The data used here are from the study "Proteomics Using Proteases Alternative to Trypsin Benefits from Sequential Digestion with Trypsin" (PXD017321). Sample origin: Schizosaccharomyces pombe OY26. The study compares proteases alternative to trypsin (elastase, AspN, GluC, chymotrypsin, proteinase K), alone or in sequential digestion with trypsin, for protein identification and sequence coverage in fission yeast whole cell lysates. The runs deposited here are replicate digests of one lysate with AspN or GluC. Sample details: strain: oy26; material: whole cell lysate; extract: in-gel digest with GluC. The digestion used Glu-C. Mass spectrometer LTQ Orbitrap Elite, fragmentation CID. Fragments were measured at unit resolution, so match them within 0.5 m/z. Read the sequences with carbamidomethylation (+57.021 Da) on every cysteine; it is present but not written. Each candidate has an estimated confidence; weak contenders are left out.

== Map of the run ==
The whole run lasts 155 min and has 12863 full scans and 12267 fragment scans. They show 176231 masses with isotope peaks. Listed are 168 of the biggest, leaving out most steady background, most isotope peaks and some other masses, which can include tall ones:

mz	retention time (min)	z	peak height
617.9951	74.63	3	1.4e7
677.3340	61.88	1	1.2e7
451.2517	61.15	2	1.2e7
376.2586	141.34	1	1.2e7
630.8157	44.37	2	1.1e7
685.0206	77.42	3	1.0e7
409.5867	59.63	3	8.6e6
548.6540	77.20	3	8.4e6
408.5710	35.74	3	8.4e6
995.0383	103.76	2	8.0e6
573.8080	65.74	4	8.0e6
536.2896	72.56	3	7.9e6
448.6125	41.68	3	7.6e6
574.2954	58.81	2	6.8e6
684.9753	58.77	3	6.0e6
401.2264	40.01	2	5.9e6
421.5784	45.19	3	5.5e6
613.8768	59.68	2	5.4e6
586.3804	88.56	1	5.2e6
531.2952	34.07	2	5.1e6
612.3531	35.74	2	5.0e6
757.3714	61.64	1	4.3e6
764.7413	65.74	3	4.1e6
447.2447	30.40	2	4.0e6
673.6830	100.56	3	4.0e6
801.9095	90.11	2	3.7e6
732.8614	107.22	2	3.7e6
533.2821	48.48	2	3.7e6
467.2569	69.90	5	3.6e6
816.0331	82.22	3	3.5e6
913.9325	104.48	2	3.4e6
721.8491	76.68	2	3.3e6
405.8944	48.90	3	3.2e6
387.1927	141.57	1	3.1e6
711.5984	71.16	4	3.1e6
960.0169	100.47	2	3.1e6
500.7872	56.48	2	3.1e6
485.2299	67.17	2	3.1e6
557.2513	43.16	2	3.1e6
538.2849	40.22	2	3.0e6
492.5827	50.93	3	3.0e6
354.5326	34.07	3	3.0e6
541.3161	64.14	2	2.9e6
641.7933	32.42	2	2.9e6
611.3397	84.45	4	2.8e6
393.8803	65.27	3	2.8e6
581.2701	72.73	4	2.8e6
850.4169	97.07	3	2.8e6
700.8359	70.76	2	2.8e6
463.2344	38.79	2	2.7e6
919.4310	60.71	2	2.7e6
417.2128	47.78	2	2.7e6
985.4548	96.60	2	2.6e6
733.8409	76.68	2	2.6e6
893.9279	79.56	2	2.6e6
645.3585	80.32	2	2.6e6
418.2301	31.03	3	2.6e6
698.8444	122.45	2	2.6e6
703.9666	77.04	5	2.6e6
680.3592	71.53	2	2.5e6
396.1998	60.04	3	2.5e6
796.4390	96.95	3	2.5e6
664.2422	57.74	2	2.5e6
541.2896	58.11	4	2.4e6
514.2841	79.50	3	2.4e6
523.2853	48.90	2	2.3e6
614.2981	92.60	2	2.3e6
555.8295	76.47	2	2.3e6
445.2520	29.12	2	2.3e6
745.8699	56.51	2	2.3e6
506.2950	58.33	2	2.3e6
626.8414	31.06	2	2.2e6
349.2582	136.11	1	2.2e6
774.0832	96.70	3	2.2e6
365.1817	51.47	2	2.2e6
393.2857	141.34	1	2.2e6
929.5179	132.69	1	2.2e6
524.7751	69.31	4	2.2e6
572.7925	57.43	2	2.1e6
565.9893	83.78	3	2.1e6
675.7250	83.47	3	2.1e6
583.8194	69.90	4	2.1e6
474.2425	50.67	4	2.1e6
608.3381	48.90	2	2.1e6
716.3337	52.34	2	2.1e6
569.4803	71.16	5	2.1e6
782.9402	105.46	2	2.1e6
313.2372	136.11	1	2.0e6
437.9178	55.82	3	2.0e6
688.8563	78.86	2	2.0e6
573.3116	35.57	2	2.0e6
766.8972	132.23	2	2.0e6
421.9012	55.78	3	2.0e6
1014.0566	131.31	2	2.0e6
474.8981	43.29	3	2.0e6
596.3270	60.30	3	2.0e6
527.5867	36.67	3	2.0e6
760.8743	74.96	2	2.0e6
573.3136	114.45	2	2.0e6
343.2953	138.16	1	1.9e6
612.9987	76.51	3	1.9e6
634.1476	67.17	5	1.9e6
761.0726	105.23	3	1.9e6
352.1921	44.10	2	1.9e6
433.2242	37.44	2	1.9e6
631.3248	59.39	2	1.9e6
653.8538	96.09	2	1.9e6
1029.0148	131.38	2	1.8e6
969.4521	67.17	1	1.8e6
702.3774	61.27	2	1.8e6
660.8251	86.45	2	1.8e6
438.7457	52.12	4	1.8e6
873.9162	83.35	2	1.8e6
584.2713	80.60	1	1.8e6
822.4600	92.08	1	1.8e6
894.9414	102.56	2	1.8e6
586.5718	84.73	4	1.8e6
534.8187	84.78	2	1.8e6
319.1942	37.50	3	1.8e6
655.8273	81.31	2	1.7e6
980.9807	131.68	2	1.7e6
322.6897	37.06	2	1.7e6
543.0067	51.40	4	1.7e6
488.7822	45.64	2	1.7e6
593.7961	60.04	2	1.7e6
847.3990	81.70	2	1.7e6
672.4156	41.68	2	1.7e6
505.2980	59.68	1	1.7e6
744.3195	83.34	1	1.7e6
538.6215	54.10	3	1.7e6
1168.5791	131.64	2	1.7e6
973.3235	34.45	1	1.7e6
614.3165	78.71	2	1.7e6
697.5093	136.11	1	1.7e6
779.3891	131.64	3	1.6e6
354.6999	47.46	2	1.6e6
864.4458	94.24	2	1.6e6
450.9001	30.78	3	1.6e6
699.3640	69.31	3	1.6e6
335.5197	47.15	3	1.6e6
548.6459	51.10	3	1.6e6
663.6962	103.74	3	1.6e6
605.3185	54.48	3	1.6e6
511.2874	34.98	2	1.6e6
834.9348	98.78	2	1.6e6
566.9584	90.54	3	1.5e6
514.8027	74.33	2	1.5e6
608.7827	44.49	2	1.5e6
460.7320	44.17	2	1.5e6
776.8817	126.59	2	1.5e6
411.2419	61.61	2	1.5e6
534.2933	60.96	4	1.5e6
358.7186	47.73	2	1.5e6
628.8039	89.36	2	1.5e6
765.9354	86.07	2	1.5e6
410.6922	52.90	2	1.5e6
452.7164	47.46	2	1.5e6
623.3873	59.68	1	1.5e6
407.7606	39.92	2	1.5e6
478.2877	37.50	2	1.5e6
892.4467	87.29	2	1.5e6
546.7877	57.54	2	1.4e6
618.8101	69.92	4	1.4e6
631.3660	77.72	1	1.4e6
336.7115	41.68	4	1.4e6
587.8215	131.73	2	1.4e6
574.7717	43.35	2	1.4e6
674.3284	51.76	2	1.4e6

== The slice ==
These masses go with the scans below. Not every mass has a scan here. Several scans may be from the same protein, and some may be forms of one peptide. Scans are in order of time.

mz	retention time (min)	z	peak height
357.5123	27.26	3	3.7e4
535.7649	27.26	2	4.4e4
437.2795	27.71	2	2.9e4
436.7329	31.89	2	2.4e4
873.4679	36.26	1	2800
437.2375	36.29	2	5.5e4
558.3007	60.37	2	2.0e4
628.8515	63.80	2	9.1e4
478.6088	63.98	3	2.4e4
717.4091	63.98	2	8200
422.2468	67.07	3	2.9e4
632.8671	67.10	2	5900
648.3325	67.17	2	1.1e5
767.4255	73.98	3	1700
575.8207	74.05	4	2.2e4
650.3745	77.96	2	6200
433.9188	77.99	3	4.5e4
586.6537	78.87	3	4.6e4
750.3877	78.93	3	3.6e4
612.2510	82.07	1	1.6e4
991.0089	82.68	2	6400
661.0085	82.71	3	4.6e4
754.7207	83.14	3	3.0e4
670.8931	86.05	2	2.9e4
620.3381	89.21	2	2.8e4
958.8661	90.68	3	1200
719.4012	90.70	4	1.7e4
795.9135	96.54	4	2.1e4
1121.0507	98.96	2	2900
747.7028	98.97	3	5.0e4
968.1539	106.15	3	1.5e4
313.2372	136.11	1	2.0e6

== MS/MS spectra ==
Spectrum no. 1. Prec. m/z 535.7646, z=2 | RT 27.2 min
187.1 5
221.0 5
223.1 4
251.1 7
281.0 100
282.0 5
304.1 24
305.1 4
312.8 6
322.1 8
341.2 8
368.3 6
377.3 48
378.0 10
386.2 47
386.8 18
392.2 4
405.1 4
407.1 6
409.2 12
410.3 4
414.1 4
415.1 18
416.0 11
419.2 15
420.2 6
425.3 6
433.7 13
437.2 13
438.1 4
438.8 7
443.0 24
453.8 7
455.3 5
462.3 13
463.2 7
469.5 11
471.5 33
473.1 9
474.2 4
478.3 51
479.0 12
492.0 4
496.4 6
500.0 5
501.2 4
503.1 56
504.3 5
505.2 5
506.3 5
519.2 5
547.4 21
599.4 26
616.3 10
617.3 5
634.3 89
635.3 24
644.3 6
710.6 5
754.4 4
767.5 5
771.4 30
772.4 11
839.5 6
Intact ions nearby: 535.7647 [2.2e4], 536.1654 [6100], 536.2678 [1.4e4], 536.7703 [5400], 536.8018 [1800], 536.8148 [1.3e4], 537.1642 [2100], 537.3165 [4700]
Interpreted peaks: {"y2 +RE": 304.1, "y3 +D": 419.2, "y4 +K": 547.4, "y5 +S": 634.3, "y6 +H": 771.4, "y6++": 386.2, "y7++ +L": 443.0, "y8++ +A": 478.3, "b2 +DA": 187.1, "b4 +LH": 437.2, "b7 +SKD": 767.5, "b8++ +R": 462.3, "y5-H2O": 616.3, "y6-NH3": 754.4, "y8-H2O++": 469.5, "b5-H2O": 506.3, "a4": 409.2, "y3 M+1": 420.2, "b4 M+1": 438.1, "y6 M+1": 772.4}
Putative peptide: DALHSKDRE, high

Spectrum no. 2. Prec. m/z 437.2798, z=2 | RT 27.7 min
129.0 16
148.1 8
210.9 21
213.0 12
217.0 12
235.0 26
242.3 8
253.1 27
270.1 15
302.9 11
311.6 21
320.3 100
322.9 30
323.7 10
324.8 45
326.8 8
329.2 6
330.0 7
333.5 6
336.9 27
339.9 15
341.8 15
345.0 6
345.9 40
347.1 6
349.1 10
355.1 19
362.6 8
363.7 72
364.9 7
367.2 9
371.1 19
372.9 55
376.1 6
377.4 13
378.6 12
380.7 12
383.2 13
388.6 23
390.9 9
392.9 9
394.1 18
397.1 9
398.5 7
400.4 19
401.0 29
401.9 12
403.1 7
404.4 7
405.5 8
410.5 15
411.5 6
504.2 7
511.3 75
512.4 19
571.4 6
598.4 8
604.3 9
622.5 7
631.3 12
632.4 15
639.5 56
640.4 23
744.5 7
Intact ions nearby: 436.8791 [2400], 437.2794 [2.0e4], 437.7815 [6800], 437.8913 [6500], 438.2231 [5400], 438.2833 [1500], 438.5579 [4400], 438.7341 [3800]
Interpreted peaks: {"y1 +E": 148.1, "y2 +S": 235.0, "y5 +IKK": 604.3, "y5++": 302.9, "y6++ +R": 380.7, "b2 +LR": 270.1, "b3 +I": 383.2, "b4 +K": 511.3, "b5 +K": 639.5, "b5++": 320.3, "b6++ +S": 363.7, "b2-NH3": 253.1, "b5-NH3": 622.5, "a2": 242.3, "b4 M+1": 512.4, "b5 M+1": 640.4}
Putative peptide: LRIKKSE, high

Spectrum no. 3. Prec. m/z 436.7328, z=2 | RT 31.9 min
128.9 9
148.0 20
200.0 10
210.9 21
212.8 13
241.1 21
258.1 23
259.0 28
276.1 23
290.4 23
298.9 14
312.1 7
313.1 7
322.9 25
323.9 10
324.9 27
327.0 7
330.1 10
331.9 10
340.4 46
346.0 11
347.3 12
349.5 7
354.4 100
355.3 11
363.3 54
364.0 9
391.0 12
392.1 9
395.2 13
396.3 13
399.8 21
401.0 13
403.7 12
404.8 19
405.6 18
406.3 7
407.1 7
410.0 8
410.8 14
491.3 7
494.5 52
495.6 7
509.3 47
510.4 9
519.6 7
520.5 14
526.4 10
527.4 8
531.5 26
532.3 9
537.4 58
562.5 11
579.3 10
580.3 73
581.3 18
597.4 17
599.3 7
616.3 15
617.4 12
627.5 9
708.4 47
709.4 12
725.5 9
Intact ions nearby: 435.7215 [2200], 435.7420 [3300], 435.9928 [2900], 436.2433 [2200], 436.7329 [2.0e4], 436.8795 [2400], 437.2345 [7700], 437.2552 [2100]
Interpreted peaks: {"y1 +E": 148.0, "y2 +Q": 276.1, "y3 +A": 347.3, "y5 +RI": 616.3, "b4": 526.4, "b5 +A": 597.4, "b6 +Q": 725.5, "b6++": 363.3, "y2-H2O": 258.1, "y2-NH3": 259.0, "y5-NH3": 599.3, "b3-H2O": 395.2, "b4-NH3": 509.3, "b5-H2O": 579.3, "b5-NH3": 580.3, "b6-NH3": 708.4, "b4-NH3 M+1": 510.4, "b5-NH3 M+1": 581.3, "b6-NH3 M+1": 709.4}
Putative peptide: QQRIAQE, medium

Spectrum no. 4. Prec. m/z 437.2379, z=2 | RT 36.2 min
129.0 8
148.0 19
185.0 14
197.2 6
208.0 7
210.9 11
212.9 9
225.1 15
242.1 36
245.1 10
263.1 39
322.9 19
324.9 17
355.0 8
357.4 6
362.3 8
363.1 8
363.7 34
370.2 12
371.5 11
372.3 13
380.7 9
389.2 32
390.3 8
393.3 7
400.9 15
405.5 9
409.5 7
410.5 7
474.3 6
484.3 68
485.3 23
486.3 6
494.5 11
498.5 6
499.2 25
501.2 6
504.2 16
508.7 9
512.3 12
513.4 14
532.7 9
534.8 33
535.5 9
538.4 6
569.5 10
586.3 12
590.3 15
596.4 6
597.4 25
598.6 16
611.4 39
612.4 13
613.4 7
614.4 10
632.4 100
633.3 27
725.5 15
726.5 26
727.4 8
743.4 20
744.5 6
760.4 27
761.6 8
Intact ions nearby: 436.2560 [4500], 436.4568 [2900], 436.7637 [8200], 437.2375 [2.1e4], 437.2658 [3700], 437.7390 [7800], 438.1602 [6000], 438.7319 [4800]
Interpreted peaks: {"y1 +E": 148.0, "y2 +D": 263.1, "y3 +V": 362.3, "y5 +AA": 504.2, "y6 +K": 632.4, "y7 +Q": 760.4, "y7++": 380.7, "b2 +IQ": 242.1, "b3 +K": 370.2, "b5 +AA": 512.3, "b6 +V": 611.4, "b7 +D": 726.5, "b7++": 363.7, "y2-H2O": 245.1, "y7-NH3": 743.4, "b2-NH3": 225.1, "b6 M+1": 612.4, "y6 M+1": 633.3, "b7 M+1": 727.4, "y7-NH3 M+1": 744.5, "y7 M+1": 761.6}
Putative peptide: IQKAAVDE, high

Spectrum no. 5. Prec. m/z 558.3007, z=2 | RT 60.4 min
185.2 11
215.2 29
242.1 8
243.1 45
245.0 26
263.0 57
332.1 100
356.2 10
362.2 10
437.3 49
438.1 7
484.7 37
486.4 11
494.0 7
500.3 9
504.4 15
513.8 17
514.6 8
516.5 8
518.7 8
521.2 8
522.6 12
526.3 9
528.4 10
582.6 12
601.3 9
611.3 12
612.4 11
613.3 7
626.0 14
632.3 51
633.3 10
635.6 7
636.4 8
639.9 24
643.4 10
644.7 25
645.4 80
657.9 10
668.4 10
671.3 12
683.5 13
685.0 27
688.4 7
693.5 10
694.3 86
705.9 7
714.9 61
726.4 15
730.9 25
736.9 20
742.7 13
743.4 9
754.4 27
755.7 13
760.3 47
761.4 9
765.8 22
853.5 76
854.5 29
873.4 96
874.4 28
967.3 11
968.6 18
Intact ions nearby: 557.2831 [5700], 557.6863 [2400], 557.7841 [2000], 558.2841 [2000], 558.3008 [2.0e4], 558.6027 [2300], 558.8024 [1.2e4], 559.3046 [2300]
Against scan 4, this peptide measures about 242.13 Da heavier. The peaks in common include scan 4's y2, y3, y6 and y7. Shifted by that mass, divided by the ion's charge: that scan's b5 to 754.4 (b7 here), b6 to 853.5 (b8 here), b7 to 968.6 (b9 here), b7++ to 484.7 (b9++ here).
Interpreted peaks: {"y2 +DE": 263.0, "y3 +V": 362.2, "y6 +KAA": 632.3, "y7 +Q": 760.3, "y8 +I": 873.4, "y8++": 437.3, "b2 +LE": 243.1, "b3 +I": 356.2, "b6 +QKA": 683.5, "b7 +A": 754.4, "b8 +V": 853.5, "b9 +D": 968.6, "b9++": 484.7, "y2-H2O": 245.0, "a7": 726.4, "y6 M+1": 633.3, "y7 M+1": 761.4, "b8 M+1": 854.5, "y8 M+1": 874.4}
Putative peptide: LEIQKAAVDE, high

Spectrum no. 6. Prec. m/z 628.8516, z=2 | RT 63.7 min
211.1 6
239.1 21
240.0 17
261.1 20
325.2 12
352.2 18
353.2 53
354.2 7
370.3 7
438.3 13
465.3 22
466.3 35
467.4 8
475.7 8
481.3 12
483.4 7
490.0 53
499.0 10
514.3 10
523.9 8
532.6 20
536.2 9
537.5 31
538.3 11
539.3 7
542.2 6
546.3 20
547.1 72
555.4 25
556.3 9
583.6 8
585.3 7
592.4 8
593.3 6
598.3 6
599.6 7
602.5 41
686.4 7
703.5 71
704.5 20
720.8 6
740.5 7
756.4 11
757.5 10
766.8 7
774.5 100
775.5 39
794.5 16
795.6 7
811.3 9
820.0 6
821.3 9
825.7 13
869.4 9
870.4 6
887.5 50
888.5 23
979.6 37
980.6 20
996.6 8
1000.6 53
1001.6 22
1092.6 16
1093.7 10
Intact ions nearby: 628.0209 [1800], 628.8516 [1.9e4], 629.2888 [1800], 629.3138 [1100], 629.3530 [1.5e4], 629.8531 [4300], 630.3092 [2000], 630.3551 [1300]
Interpreted peaks: {"y2 +LE": 261.1, "y5 +RGQ": 602.5, "y6 +T": 703.5, "y7 +A": 774.5, "y8 +L": 887.5, "y9 +L": 1000.6, "b3 +QQL": 370.3, "b4 +L": 483.4, "b9": 996.6, "b9++": 499.0, "b10++ +L": 555.4, "y5-NH3": 585.3, "y6-NH3": 686.4, "y7-H2O": 756.4, "b2-H2O": 239.1, "b3-H2O": 352.2, "b3-NH3": 353.2, "b4-H2O": 465.3, "b4-NH3": 466.3, "b7-NH3": 794.5, "b10-NH3": 1092.6, "b3-NH3 M+1": 354.2, "b4-NH3 M+1": 467.4, "y6 M+1": 704.5, "y7 M+1": 775.5, "b7-NH3 M+1": 795.6, "y8 M+1": 888.5, "y9 M+1": 1001.6, "b10-NH3 M+1": 1093.7}
Putative peptide: QQLLATRGQLE, high

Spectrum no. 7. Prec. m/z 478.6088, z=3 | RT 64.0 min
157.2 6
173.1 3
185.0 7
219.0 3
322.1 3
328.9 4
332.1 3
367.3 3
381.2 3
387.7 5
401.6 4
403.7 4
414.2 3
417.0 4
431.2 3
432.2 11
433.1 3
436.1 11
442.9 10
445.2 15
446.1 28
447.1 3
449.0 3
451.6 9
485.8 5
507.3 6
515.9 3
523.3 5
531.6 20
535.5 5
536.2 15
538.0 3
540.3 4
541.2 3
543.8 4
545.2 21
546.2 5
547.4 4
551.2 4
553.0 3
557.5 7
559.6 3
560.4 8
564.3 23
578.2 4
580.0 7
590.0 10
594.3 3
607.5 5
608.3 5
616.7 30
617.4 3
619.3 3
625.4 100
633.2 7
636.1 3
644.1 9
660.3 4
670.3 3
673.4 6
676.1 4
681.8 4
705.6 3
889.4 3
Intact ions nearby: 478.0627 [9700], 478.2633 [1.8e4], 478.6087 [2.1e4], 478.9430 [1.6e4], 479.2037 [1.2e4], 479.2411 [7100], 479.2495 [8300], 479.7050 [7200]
Interpreted peaks: {"y3 +RQE": 432.2, "y4 +L": 545.2, "y9++": 590.0, "y10++ +A": 625.4, "b2 +AL": 185.0, "b6": 660.3, "b8 +TQ": 889.4, "b8++": 445.2, "b11++ +LRQ": 644.1, "y3-H2O": 414.2, "b8-H2O++": 436.1, "y10-H2O++ or y10-NH3++": 616.7, "y3 M+1": 433.1, "y4 M+1": 546.2}
Putative peptide: ALAKLYTQLRQE, high

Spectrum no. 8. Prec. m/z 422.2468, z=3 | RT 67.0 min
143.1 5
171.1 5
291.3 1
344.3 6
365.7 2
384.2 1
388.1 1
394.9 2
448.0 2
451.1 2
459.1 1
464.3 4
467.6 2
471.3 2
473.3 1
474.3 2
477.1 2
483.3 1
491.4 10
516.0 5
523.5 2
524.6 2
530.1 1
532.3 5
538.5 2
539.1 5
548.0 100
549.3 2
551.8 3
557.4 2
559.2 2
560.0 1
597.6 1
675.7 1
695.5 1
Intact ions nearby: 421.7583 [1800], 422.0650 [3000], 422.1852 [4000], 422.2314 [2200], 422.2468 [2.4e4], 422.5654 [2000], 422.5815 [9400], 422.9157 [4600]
Interpreted peaks: {"y5": 557.4, "y9++": 491.4, "y10++ +L": 548.0, "b2 +AV": 171.1, "b9++": 467.6, "b11++ +IA": 559.2, "a2": 143.1}
Putative peptide: AVLSSHLPKIAE, high

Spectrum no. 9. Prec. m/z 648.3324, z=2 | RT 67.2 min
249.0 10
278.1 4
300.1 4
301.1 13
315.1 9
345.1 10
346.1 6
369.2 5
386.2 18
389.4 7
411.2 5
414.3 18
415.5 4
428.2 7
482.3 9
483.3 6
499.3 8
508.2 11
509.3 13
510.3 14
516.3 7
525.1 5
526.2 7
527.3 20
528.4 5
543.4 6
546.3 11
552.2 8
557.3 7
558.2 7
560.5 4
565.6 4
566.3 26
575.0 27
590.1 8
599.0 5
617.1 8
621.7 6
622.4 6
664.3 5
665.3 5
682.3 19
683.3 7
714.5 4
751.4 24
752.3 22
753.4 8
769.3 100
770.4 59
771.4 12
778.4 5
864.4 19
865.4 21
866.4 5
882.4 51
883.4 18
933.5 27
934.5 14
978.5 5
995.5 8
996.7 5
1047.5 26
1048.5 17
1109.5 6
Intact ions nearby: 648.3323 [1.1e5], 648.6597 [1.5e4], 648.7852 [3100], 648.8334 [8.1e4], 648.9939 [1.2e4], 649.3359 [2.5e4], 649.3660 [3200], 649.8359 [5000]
Interpreted peaks: {"y2 +TE": 249.0, "y4 +YN": 526.2, "y5 +R": 682.3, "y6 +S": 769.3, "y7 +L": 882.4, "y8 +L": 995.5, "y9 +N": 1109.5, "b3 +VSN": 301.1, "b4 +L": 414.3, "b5 +L": 527.3, "b8 +SRY": 933.5, "b9 +N": 1047.5, "y3-H2O": 345.1, "y4-H2O": 508.2, "y5-H2O": 664.3, "y6-H2O": 751.4, "y7-H2O": 864.4, "y7-NH3": 865.4, "y8-NH3": 978.5, "b5-H2O": 509.3, "b5-NH3": 510.3, "a4": 386.2, "a5": 499.3, "b5 M+1": 528.4, "y5 M+1": 683.3, "y7-NH3 M+1": 866.4, "y7 M+1": 883.4, "b8 M+1": 934.5, "b9 M+1": 1048.5}
Putative peptide: VSNLLSRYNTE, high

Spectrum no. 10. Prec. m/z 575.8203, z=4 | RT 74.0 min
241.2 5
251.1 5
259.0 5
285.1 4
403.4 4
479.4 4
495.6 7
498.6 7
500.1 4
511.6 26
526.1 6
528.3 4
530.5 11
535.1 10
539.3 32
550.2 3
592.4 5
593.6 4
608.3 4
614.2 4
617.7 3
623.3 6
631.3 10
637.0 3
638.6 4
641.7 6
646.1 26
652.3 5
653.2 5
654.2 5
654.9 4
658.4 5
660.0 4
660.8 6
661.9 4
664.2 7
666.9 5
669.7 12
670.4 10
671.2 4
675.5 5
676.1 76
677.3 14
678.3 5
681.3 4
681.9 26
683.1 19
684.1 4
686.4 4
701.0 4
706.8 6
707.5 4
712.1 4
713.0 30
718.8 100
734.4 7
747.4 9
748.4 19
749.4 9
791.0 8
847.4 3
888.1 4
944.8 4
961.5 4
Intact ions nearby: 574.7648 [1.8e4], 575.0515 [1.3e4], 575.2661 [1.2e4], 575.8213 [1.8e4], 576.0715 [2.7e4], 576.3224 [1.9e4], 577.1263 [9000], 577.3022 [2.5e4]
Interpreted peaks: {"y9": 961.5, "y13++": 747.4, "b2 +HL": 251.1, "b4 +DL": 479.4, "b11++": 670.4, "b12++ +Q": 734.4, "b18+++": 676.1, "b19+++ +Q": 718.8, "y17+++ or b17-H2O+++": 646.1}
Putative peptide: HLDLLSKYKQIQLKASSAQE, high

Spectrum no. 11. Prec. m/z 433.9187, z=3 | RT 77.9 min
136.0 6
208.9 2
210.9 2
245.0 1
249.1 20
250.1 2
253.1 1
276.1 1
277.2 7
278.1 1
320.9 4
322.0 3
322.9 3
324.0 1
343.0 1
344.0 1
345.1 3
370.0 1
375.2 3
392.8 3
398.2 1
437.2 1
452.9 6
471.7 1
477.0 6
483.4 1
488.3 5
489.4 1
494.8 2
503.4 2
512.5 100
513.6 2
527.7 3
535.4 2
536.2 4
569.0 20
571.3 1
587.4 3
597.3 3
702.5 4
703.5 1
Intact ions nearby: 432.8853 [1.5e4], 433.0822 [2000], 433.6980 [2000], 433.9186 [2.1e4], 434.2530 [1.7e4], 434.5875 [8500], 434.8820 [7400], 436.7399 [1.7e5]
Interpreted peaks: {"y3 +VRT": 375.2, "y4 +L": 488.3, "y5 +V": 587.4, "y6 +D": 702.5, "y8++ +IH": 477.0, "y9++ +A": 512.5, "y10++ +L": 569.0, "b2 +YL": 277.2, "a2": 249.1, "y4 M+1": 489.4, "y6 M+1": 703.5}
Putative peptide: YLAIHDVLVRT, high

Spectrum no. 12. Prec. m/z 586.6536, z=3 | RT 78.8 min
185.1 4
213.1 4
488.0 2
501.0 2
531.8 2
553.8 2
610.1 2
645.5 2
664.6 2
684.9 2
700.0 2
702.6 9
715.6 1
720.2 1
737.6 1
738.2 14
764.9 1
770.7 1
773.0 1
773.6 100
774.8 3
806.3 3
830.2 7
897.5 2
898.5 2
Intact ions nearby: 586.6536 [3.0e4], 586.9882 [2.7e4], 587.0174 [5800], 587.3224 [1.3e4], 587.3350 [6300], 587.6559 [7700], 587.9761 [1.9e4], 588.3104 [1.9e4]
Interpreted peaks: {"y9++": 488.0, "y12++ +AED": 645.5, "y13++ +N": 702.6, "y14++ +A": 738.2, "y15++ +A": 773.6, "y16++ +L": 830.2, "y16+++": 553.8, "b2 +VL": 213.1, "b16++": 806.3, "a2": 185.1}
Putative peptide: VLAANAEDMKAAKLLAE, high

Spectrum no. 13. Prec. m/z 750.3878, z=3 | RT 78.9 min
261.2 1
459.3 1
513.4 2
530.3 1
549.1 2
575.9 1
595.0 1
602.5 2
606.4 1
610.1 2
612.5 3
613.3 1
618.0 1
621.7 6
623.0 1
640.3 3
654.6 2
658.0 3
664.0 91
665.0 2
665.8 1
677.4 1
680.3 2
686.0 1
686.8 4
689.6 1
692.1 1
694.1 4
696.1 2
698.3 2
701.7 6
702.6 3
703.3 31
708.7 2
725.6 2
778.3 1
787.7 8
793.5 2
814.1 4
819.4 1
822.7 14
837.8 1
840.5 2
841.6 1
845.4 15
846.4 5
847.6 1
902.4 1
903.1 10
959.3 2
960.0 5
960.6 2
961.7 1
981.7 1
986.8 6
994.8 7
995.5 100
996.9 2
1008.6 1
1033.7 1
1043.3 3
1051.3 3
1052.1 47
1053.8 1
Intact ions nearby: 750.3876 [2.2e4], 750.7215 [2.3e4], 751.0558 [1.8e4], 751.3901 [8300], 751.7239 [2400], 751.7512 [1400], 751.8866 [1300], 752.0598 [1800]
Interpreted peaks: {"y8": 845.4, "b6": 612.5, "b7 +L": 725.6, "b12++": 621.7, "b13++ +Y": 703.3, "b16++ +PAA": 822.7, "b19+++ +CNA": 664.0, "b6 M+1": 613.3, "y8 M+1": 846.4}
Putative peptide: LASKLVLDGKTDYPAACNAIE, high

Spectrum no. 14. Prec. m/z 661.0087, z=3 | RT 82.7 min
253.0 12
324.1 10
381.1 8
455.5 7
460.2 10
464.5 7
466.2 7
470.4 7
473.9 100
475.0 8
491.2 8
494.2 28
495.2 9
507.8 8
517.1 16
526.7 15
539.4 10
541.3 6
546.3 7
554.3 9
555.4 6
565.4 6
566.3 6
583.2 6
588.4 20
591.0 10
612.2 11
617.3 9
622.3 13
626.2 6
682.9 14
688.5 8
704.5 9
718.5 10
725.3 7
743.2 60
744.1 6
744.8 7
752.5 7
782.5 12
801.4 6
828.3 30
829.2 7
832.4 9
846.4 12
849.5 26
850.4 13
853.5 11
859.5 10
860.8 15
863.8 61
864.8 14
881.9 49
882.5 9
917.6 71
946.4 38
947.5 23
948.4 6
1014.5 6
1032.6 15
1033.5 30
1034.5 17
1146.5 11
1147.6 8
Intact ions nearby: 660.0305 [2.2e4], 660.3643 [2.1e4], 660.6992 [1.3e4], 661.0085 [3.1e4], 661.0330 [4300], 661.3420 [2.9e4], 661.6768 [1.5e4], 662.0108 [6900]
Interpreted peaks: {"y5": 546.3, "y6 +A": 617.3, "y7 +A": 688.5, "y8 +L": 801.4, "b6": 583.2, "b8 +AA": 725.3, "b9 +Q": 853.5, "b10++ +Q": 491.2, "b11++ +A": 526.7, "b12++ +Q": 591.0, "b14++ +LA": 682.9, "b15++ +A": 718.5, "b16++ +Q": 782.5, "b17++ +Q": 846.4, "b18++ +A": 881.9, "b19++ +A": 917.6, "b5-H2O": 494.2, "b6-H2O": 565.4, "b6-NH3": 566.3, "b5-H2O M+1": 495.2}
Putative peptide: LAAQQAAAQQAQLAAQQAAE, fairly high

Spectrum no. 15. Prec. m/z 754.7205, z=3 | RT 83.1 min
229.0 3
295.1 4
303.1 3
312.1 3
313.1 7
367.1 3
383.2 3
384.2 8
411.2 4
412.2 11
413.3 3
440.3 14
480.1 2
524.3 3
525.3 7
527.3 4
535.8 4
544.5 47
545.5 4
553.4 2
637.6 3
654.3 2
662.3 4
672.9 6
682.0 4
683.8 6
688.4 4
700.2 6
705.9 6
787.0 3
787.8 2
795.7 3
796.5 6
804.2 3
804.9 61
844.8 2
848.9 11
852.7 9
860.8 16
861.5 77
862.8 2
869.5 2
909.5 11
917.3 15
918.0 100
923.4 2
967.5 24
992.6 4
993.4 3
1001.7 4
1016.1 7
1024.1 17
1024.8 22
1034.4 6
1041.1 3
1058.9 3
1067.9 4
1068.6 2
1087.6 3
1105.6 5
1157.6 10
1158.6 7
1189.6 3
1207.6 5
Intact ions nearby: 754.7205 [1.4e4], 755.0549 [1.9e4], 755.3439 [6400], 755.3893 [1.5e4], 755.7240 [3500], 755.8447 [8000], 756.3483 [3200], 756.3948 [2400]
Interpreted peaks: {"y9": 1087.6, "y9++": 544.5, "y13++": 804.9, "y15++ +LL": 917.3, "y16++ +V": 967.5, "y17++ +N": 1024.1, "b3-H2O": 312.1, "b3-NH3": 313.1, "b4-H2O": 411.2, "b4-NH3": 412.2, "b5-H2O": 524.3, "b5-NH3": 525.3, "b10-H2O": 1157.6, "y14++ or y7": 860.8, "b4-NH3 M+1": 413.3, "b10-H2O M+1": 1158.6}
Putative peptide: QSNVLLNQYDARVRTLENE, high

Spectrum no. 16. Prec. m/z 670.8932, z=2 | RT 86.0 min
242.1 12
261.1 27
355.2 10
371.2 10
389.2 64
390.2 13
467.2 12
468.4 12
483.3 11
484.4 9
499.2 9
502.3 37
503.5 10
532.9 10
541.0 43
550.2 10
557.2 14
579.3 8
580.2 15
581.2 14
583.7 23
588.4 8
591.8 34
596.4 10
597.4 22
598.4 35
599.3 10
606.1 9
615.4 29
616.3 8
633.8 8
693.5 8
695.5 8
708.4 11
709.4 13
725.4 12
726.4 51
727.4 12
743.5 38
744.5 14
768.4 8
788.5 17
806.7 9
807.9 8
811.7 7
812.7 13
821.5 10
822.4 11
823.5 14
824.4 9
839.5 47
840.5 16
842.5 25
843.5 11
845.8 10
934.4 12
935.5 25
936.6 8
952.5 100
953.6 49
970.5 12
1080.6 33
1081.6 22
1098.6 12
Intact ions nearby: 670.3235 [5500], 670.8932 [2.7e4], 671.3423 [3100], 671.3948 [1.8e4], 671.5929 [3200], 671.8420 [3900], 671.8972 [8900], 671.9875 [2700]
Interpreted peaks: {"y2 +LE": 261.1, "y3 +K": 389.2, "y4 +L": 502.3, "y5 +I": 615.4, "y6 +Q": 743.5, "y7 +V": 842.5, "y8 +Q": 970.5, "y9 +Q": 1098.6, "b3 +IEQ": 371.2, "b4 +Q": 499.2, "b5 +V": 598.4, "b6 +Q": 726.4, "b7 +I": 839.5, "b8 +L": 952.5, "b9 +K": 1080.6, "y6-H2O": 725.4, "b5-H2O": 580.2, "b6-H2O": 708.4, "b6-NH3": 709.4, "b7-H2O": 821.5, "b7-NH3": 822.4, "b8-H2O": 934.4, "b8-NH3": 935.5, "b10-H2O++": 588.4, "b9++ or y9-H2O++": 541.0, "y5-H2O or b10++": 597.4, "y3 M+1": 390.2, "y4 M+1": 503.5, "b5 M+1": 599.3, "y5 M+1": 616.3, "b6 M+1": 727.4, "y6 M+1": 744.5, "b7 M+1": 840.5, "y7 M+1": 843.5, "b8-NH3 M+1": 936.6, "b8 M+1": 953.6}
Putative peptide: IEQQVQILKLE, high

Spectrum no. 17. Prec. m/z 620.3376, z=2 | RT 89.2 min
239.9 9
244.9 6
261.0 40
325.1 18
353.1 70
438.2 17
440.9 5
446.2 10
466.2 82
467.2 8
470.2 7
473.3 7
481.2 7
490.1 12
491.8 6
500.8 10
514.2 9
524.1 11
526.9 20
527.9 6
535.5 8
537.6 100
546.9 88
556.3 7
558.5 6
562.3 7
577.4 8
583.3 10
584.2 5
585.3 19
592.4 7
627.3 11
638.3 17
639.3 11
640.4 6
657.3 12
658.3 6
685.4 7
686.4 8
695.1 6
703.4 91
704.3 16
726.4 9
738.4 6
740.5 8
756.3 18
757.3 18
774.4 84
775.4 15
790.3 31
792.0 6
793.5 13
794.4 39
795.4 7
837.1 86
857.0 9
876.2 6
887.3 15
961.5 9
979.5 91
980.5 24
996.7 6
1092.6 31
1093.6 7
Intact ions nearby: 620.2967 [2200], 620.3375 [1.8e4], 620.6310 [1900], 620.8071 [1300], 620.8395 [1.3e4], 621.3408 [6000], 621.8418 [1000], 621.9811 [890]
Relative to scan 6, the neutral mass is about 17.03 Da lighter. Recurring here: scan 6's y2, y6, y7 and y8. Shifted by that mass, divided by the ion's charge: scan 6's b3 to 353.1, b4 to 466.2, b9 to 979.5, b10++ to 546.9.
Interpreted peaks: {"y2 +LE": 261.0, "y4 +GQ": 446.2, "y6 +TR": 703.4, "y7 +A": 774.4, "y8 +L": 887.3, "y9++ +L": 500.8, "b3 +(-17.03)-QQL": 353.1, "b4 +L": 466.2, "b6 +AT": 638.3, "b7 +R": 794.4, "b9 +GQ": 979.5, "b10 +L": 1092.6, "b10++": 546.9, "y5-NH3": 585.3, "y6-H2O": 685.4, "y6-NH3": 686.4, "y7-H2O": 756.3, "y7-NH3": 757.3, "y9-H2O++": 491.8, "b9-H2O": 961.5, "a3": 325.1, "a4": 438.2, "b4 M+1": 467.2, "y6 M+1": 704.3, "y7 M+1": 775.4, "b7 M+1": 795.4, "b9 M+1": 980.5, "b10 M+1": 1093.6}
Putative peptide: (-17.03)-QQLLATRGQLE, high

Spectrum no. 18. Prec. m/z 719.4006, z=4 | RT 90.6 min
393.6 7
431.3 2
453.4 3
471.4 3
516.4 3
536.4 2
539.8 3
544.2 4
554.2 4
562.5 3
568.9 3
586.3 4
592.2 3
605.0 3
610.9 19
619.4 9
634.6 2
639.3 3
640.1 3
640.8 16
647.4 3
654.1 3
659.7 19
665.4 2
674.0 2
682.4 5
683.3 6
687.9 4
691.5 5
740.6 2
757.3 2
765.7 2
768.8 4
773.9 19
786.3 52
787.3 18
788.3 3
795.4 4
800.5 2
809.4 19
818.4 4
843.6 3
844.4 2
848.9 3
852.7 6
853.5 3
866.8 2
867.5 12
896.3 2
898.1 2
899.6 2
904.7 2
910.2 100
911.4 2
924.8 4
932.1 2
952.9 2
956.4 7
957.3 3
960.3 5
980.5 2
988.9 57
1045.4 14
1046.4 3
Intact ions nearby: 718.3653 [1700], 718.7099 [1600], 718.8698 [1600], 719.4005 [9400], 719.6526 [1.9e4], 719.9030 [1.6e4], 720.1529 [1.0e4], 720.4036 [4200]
Interpreted peaks: {"y6": 786.3, "y8 +GI": 956.4, "y13++": 665.4, "b11++": 619.4, "b14++ +PVI": 773.9, "b15++ +A": 809.4, "b19+++": 640.8, "b20++ +G": 988.9, "b20+++": 659.7, "b21++ +I": 1045.4, "b26+++": 910.2, "y6 M+1": 787.3, "y8 M+1": 957.3}
Putative peptide: LVRLVKNSVNIPVIASSGAGIPQHFEE, high

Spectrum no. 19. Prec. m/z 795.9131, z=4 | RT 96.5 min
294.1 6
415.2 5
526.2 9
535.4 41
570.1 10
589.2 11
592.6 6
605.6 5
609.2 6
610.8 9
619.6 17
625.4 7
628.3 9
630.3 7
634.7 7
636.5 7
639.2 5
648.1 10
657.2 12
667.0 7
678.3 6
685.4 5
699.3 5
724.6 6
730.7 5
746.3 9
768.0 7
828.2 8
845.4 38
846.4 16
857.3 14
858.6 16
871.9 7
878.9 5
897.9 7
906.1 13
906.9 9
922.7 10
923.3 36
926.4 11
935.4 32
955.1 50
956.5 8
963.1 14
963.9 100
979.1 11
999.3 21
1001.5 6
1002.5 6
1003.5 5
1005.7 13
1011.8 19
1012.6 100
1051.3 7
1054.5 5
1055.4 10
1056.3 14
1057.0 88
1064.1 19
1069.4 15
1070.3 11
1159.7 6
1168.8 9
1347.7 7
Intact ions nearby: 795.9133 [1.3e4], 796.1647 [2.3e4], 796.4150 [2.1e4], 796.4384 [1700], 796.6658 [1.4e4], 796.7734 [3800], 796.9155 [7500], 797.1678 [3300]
Interpreted peaks: {"y4": 415.2, "y6 +FH": 699.3, "y8 +GT": 857.3, "y10 +PD": 1069.4, "y10++": 535.4, "y11++ +D": 592.6, "y18++": 935.4, "y19++ +G": 963.9, "y23++": 1168.8, "b7": 746.3, "b8 +V": 845.4, "b10 +PL": 1055.4, "b12++ +TV": 628.3, "b13++ +G": 657.2, "b14++ +G": 685.4, "b18++": 906.1, "b20++ +VS": 999.3, "b21++ +D": 1057.0, "b27+++": 923.3, "b29+++ +PA": 979.1, "y21-H2O++": 1054.5, "b8 M+1": 846.4, "y10 M+1": 1070.3}
Putative peptide: KAAQTVFVPLTVGGGIRDVSDPDGTFHPAVE, high

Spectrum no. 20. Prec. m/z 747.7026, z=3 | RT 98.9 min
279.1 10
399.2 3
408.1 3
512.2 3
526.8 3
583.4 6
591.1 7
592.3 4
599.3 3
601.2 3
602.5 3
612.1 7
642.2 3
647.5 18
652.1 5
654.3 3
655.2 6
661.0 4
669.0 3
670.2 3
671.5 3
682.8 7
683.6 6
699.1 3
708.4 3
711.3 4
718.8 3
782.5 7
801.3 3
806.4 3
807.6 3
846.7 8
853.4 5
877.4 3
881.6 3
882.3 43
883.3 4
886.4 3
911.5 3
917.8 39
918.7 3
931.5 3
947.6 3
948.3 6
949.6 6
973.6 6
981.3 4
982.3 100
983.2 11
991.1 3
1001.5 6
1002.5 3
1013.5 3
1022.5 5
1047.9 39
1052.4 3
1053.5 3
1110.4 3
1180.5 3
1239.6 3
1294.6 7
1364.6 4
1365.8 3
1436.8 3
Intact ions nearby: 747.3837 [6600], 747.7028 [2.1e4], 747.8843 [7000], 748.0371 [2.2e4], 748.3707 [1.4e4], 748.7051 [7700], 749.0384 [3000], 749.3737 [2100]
Against scan 14, this peptide measures about 260.08 Da heavier. The peaks in common include that scan's b6, b9, b11++, b14++, b16++, b17++, b18++ and b19++. Moved by the same mass: that scan's y5 to 806.4 (y7 here), y6 to 877.4 (y8 here), y7 to 948.3 (y9 here).
Interpreted peaks: {"y2 +ME": 279.1, "y3 +E": 408.1, "y7": 806.4, "y8 +A": 877.4, "y9 +A": 948.3, "b5": 512.2, "b6 +A": 583.4, "b7 +A": 654.3, "b9 +AQ": 853.4, "b11 +QA": 1052.4, "b11++": 526.8, "b12 +Q": 1180.5, "b13++ +L": 647.5, "b14 +A": 1364.6, "b14++": 682.8, "b16++ +AQ": 782.5, "b17++ +Q": 846.7, "b18++ +A": 882.3, "b19++ +A": 917.8, "b20++ +E": 982.3, "b21++ +M": 1047.9, "b8-NH3": 708.4}
Putative peptide: LAAQQAAAQQAQLAAQQAAEME, fairly high

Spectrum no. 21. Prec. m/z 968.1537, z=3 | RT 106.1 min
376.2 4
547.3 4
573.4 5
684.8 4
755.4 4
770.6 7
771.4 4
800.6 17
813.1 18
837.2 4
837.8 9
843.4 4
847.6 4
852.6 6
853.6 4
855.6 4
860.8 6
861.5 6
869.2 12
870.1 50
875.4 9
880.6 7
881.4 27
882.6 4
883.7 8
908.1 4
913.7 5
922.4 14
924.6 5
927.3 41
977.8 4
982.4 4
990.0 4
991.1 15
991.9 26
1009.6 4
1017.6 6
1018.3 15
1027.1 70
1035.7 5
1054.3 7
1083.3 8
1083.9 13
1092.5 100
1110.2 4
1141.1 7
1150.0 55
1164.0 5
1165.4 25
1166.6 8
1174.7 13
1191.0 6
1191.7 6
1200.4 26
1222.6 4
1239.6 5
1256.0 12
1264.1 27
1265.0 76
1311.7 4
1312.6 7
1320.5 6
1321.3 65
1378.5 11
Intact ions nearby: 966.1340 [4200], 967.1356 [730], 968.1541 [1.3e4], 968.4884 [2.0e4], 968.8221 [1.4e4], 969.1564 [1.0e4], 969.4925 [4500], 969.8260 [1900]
Interpreted peaks: {"y3 +IDE": 376.2, "y8": 922.4, "y10 +DQ": 1165.4, "y20++": 1174.7, "b7": 770.6, "b8 +L": 883.7, "b11 +QLD": 1239.6, "b13++ +RN": 755.4, "b14++ +D": 813.1, "b16++ +ID": 927.3, "b17++ +Q": 991.1, "b19++ +AM": 1092.5, "b20++ +D": 1150.0, "b21++ +T": 1200.4, "b21+++": 800.6, "b22++ +Q": 1264.1, "b24++ +ID": 1378.5, "b7 M+1": 771.4, "y10 M+1": 1166.6}
Putative peptide: SLLQLSKLQLDRNDIDQAMDTQIDE, high

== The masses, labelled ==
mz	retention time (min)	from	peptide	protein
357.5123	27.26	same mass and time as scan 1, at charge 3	DALHSKDRE	end4
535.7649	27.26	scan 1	DALHSKDRE	end4
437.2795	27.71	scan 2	LRIKKSE	pro1
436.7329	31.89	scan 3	QQRIAQE (uncertain)	end4, if the peptide is right
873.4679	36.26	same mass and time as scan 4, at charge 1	IQKAAVDE	end4
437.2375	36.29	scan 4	IQKAAVDE	end4
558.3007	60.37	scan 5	LEIQKAAVDE	end4
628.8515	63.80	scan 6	QQLLATRGQLE	end4
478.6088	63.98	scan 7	ALAKLYTQLRQE	end4
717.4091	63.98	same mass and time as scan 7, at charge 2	ALAKLYTQLRQE	end4
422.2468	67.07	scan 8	AVLSSHLPKIAE	pro1
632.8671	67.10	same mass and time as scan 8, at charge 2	AVLSSHLPKIAE	pro1
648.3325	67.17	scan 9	VSNLLSRYNTE	end4
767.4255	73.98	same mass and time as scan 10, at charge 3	HLDLLSKYKQIQLKASSAQE	end4
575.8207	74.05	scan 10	HLDLLSKYKQIQLKASSAQE	end4
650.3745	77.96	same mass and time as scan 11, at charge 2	YLAIHDVLVRT	his4
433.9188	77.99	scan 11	YLAIHDVLVRT	his4
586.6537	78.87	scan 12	VLAANAEDMKAAKLLAE	pro1
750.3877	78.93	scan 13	LASKLVLDGKTDYPAACNAIE	pro1
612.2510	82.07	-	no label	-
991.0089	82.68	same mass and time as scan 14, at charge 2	LAAQQAAAQQAQLAAQQAAE	end4
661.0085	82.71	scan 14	LAAQQAAAQQAQLAAQQAAE	end4
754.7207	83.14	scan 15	QSNVLLNQYDARVRTLENE	end4
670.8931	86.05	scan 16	IEQQVQILKLE	end4
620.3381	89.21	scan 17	(-17.03)-QQLLATRGQLE	end4
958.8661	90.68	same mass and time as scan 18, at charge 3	LVRLVKNSVNIPVIASSGAGIPQHFEE	his4
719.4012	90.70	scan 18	LVRLVKNSVNIPVIASSGAGIPQHFEE	his4
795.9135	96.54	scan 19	KAAQTVFVPLTVGGGIRDVSDPDGTFHPAVE	his4
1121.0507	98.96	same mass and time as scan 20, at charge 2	LAAQQAAAQQAQLAAQQAAEME	end4
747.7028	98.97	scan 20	LAAQQAAAQQAQLAAQQAAEME	end4
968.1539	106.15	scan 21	SLLQLSKLQLDRNDIDQAMDTQIDE	end4
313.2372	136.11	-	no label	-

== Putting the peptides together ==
- Scans 1, 4, 5, 6, 7, 9, 10, 14, 15, 16, 17, 20 and 21: 12 peptides of Endocytosis protein end4 (end4, Q9P6L5). These scans cover residues 359-380, 429-458, 493-524, 593-603, 609-617, 643-677 and 1069-1079 of its 1102 residues. Scan 3 may belong here too.
- Scans 2, 8, 12 and 13: 4 peptides of Probable gamma-glutamyl phosphate reductase (pro1, Q9UT44). These scans cover residues 36-59, 241-261 and 268-279 of its 451 residues.
- Scans 11, 18 and 19: 3 peptides of Imidazole glycerol phosphate synthase hisHF (his4, O94303). These scans cover residues 310-340, 476-502 and 531-541 of its 541 residues.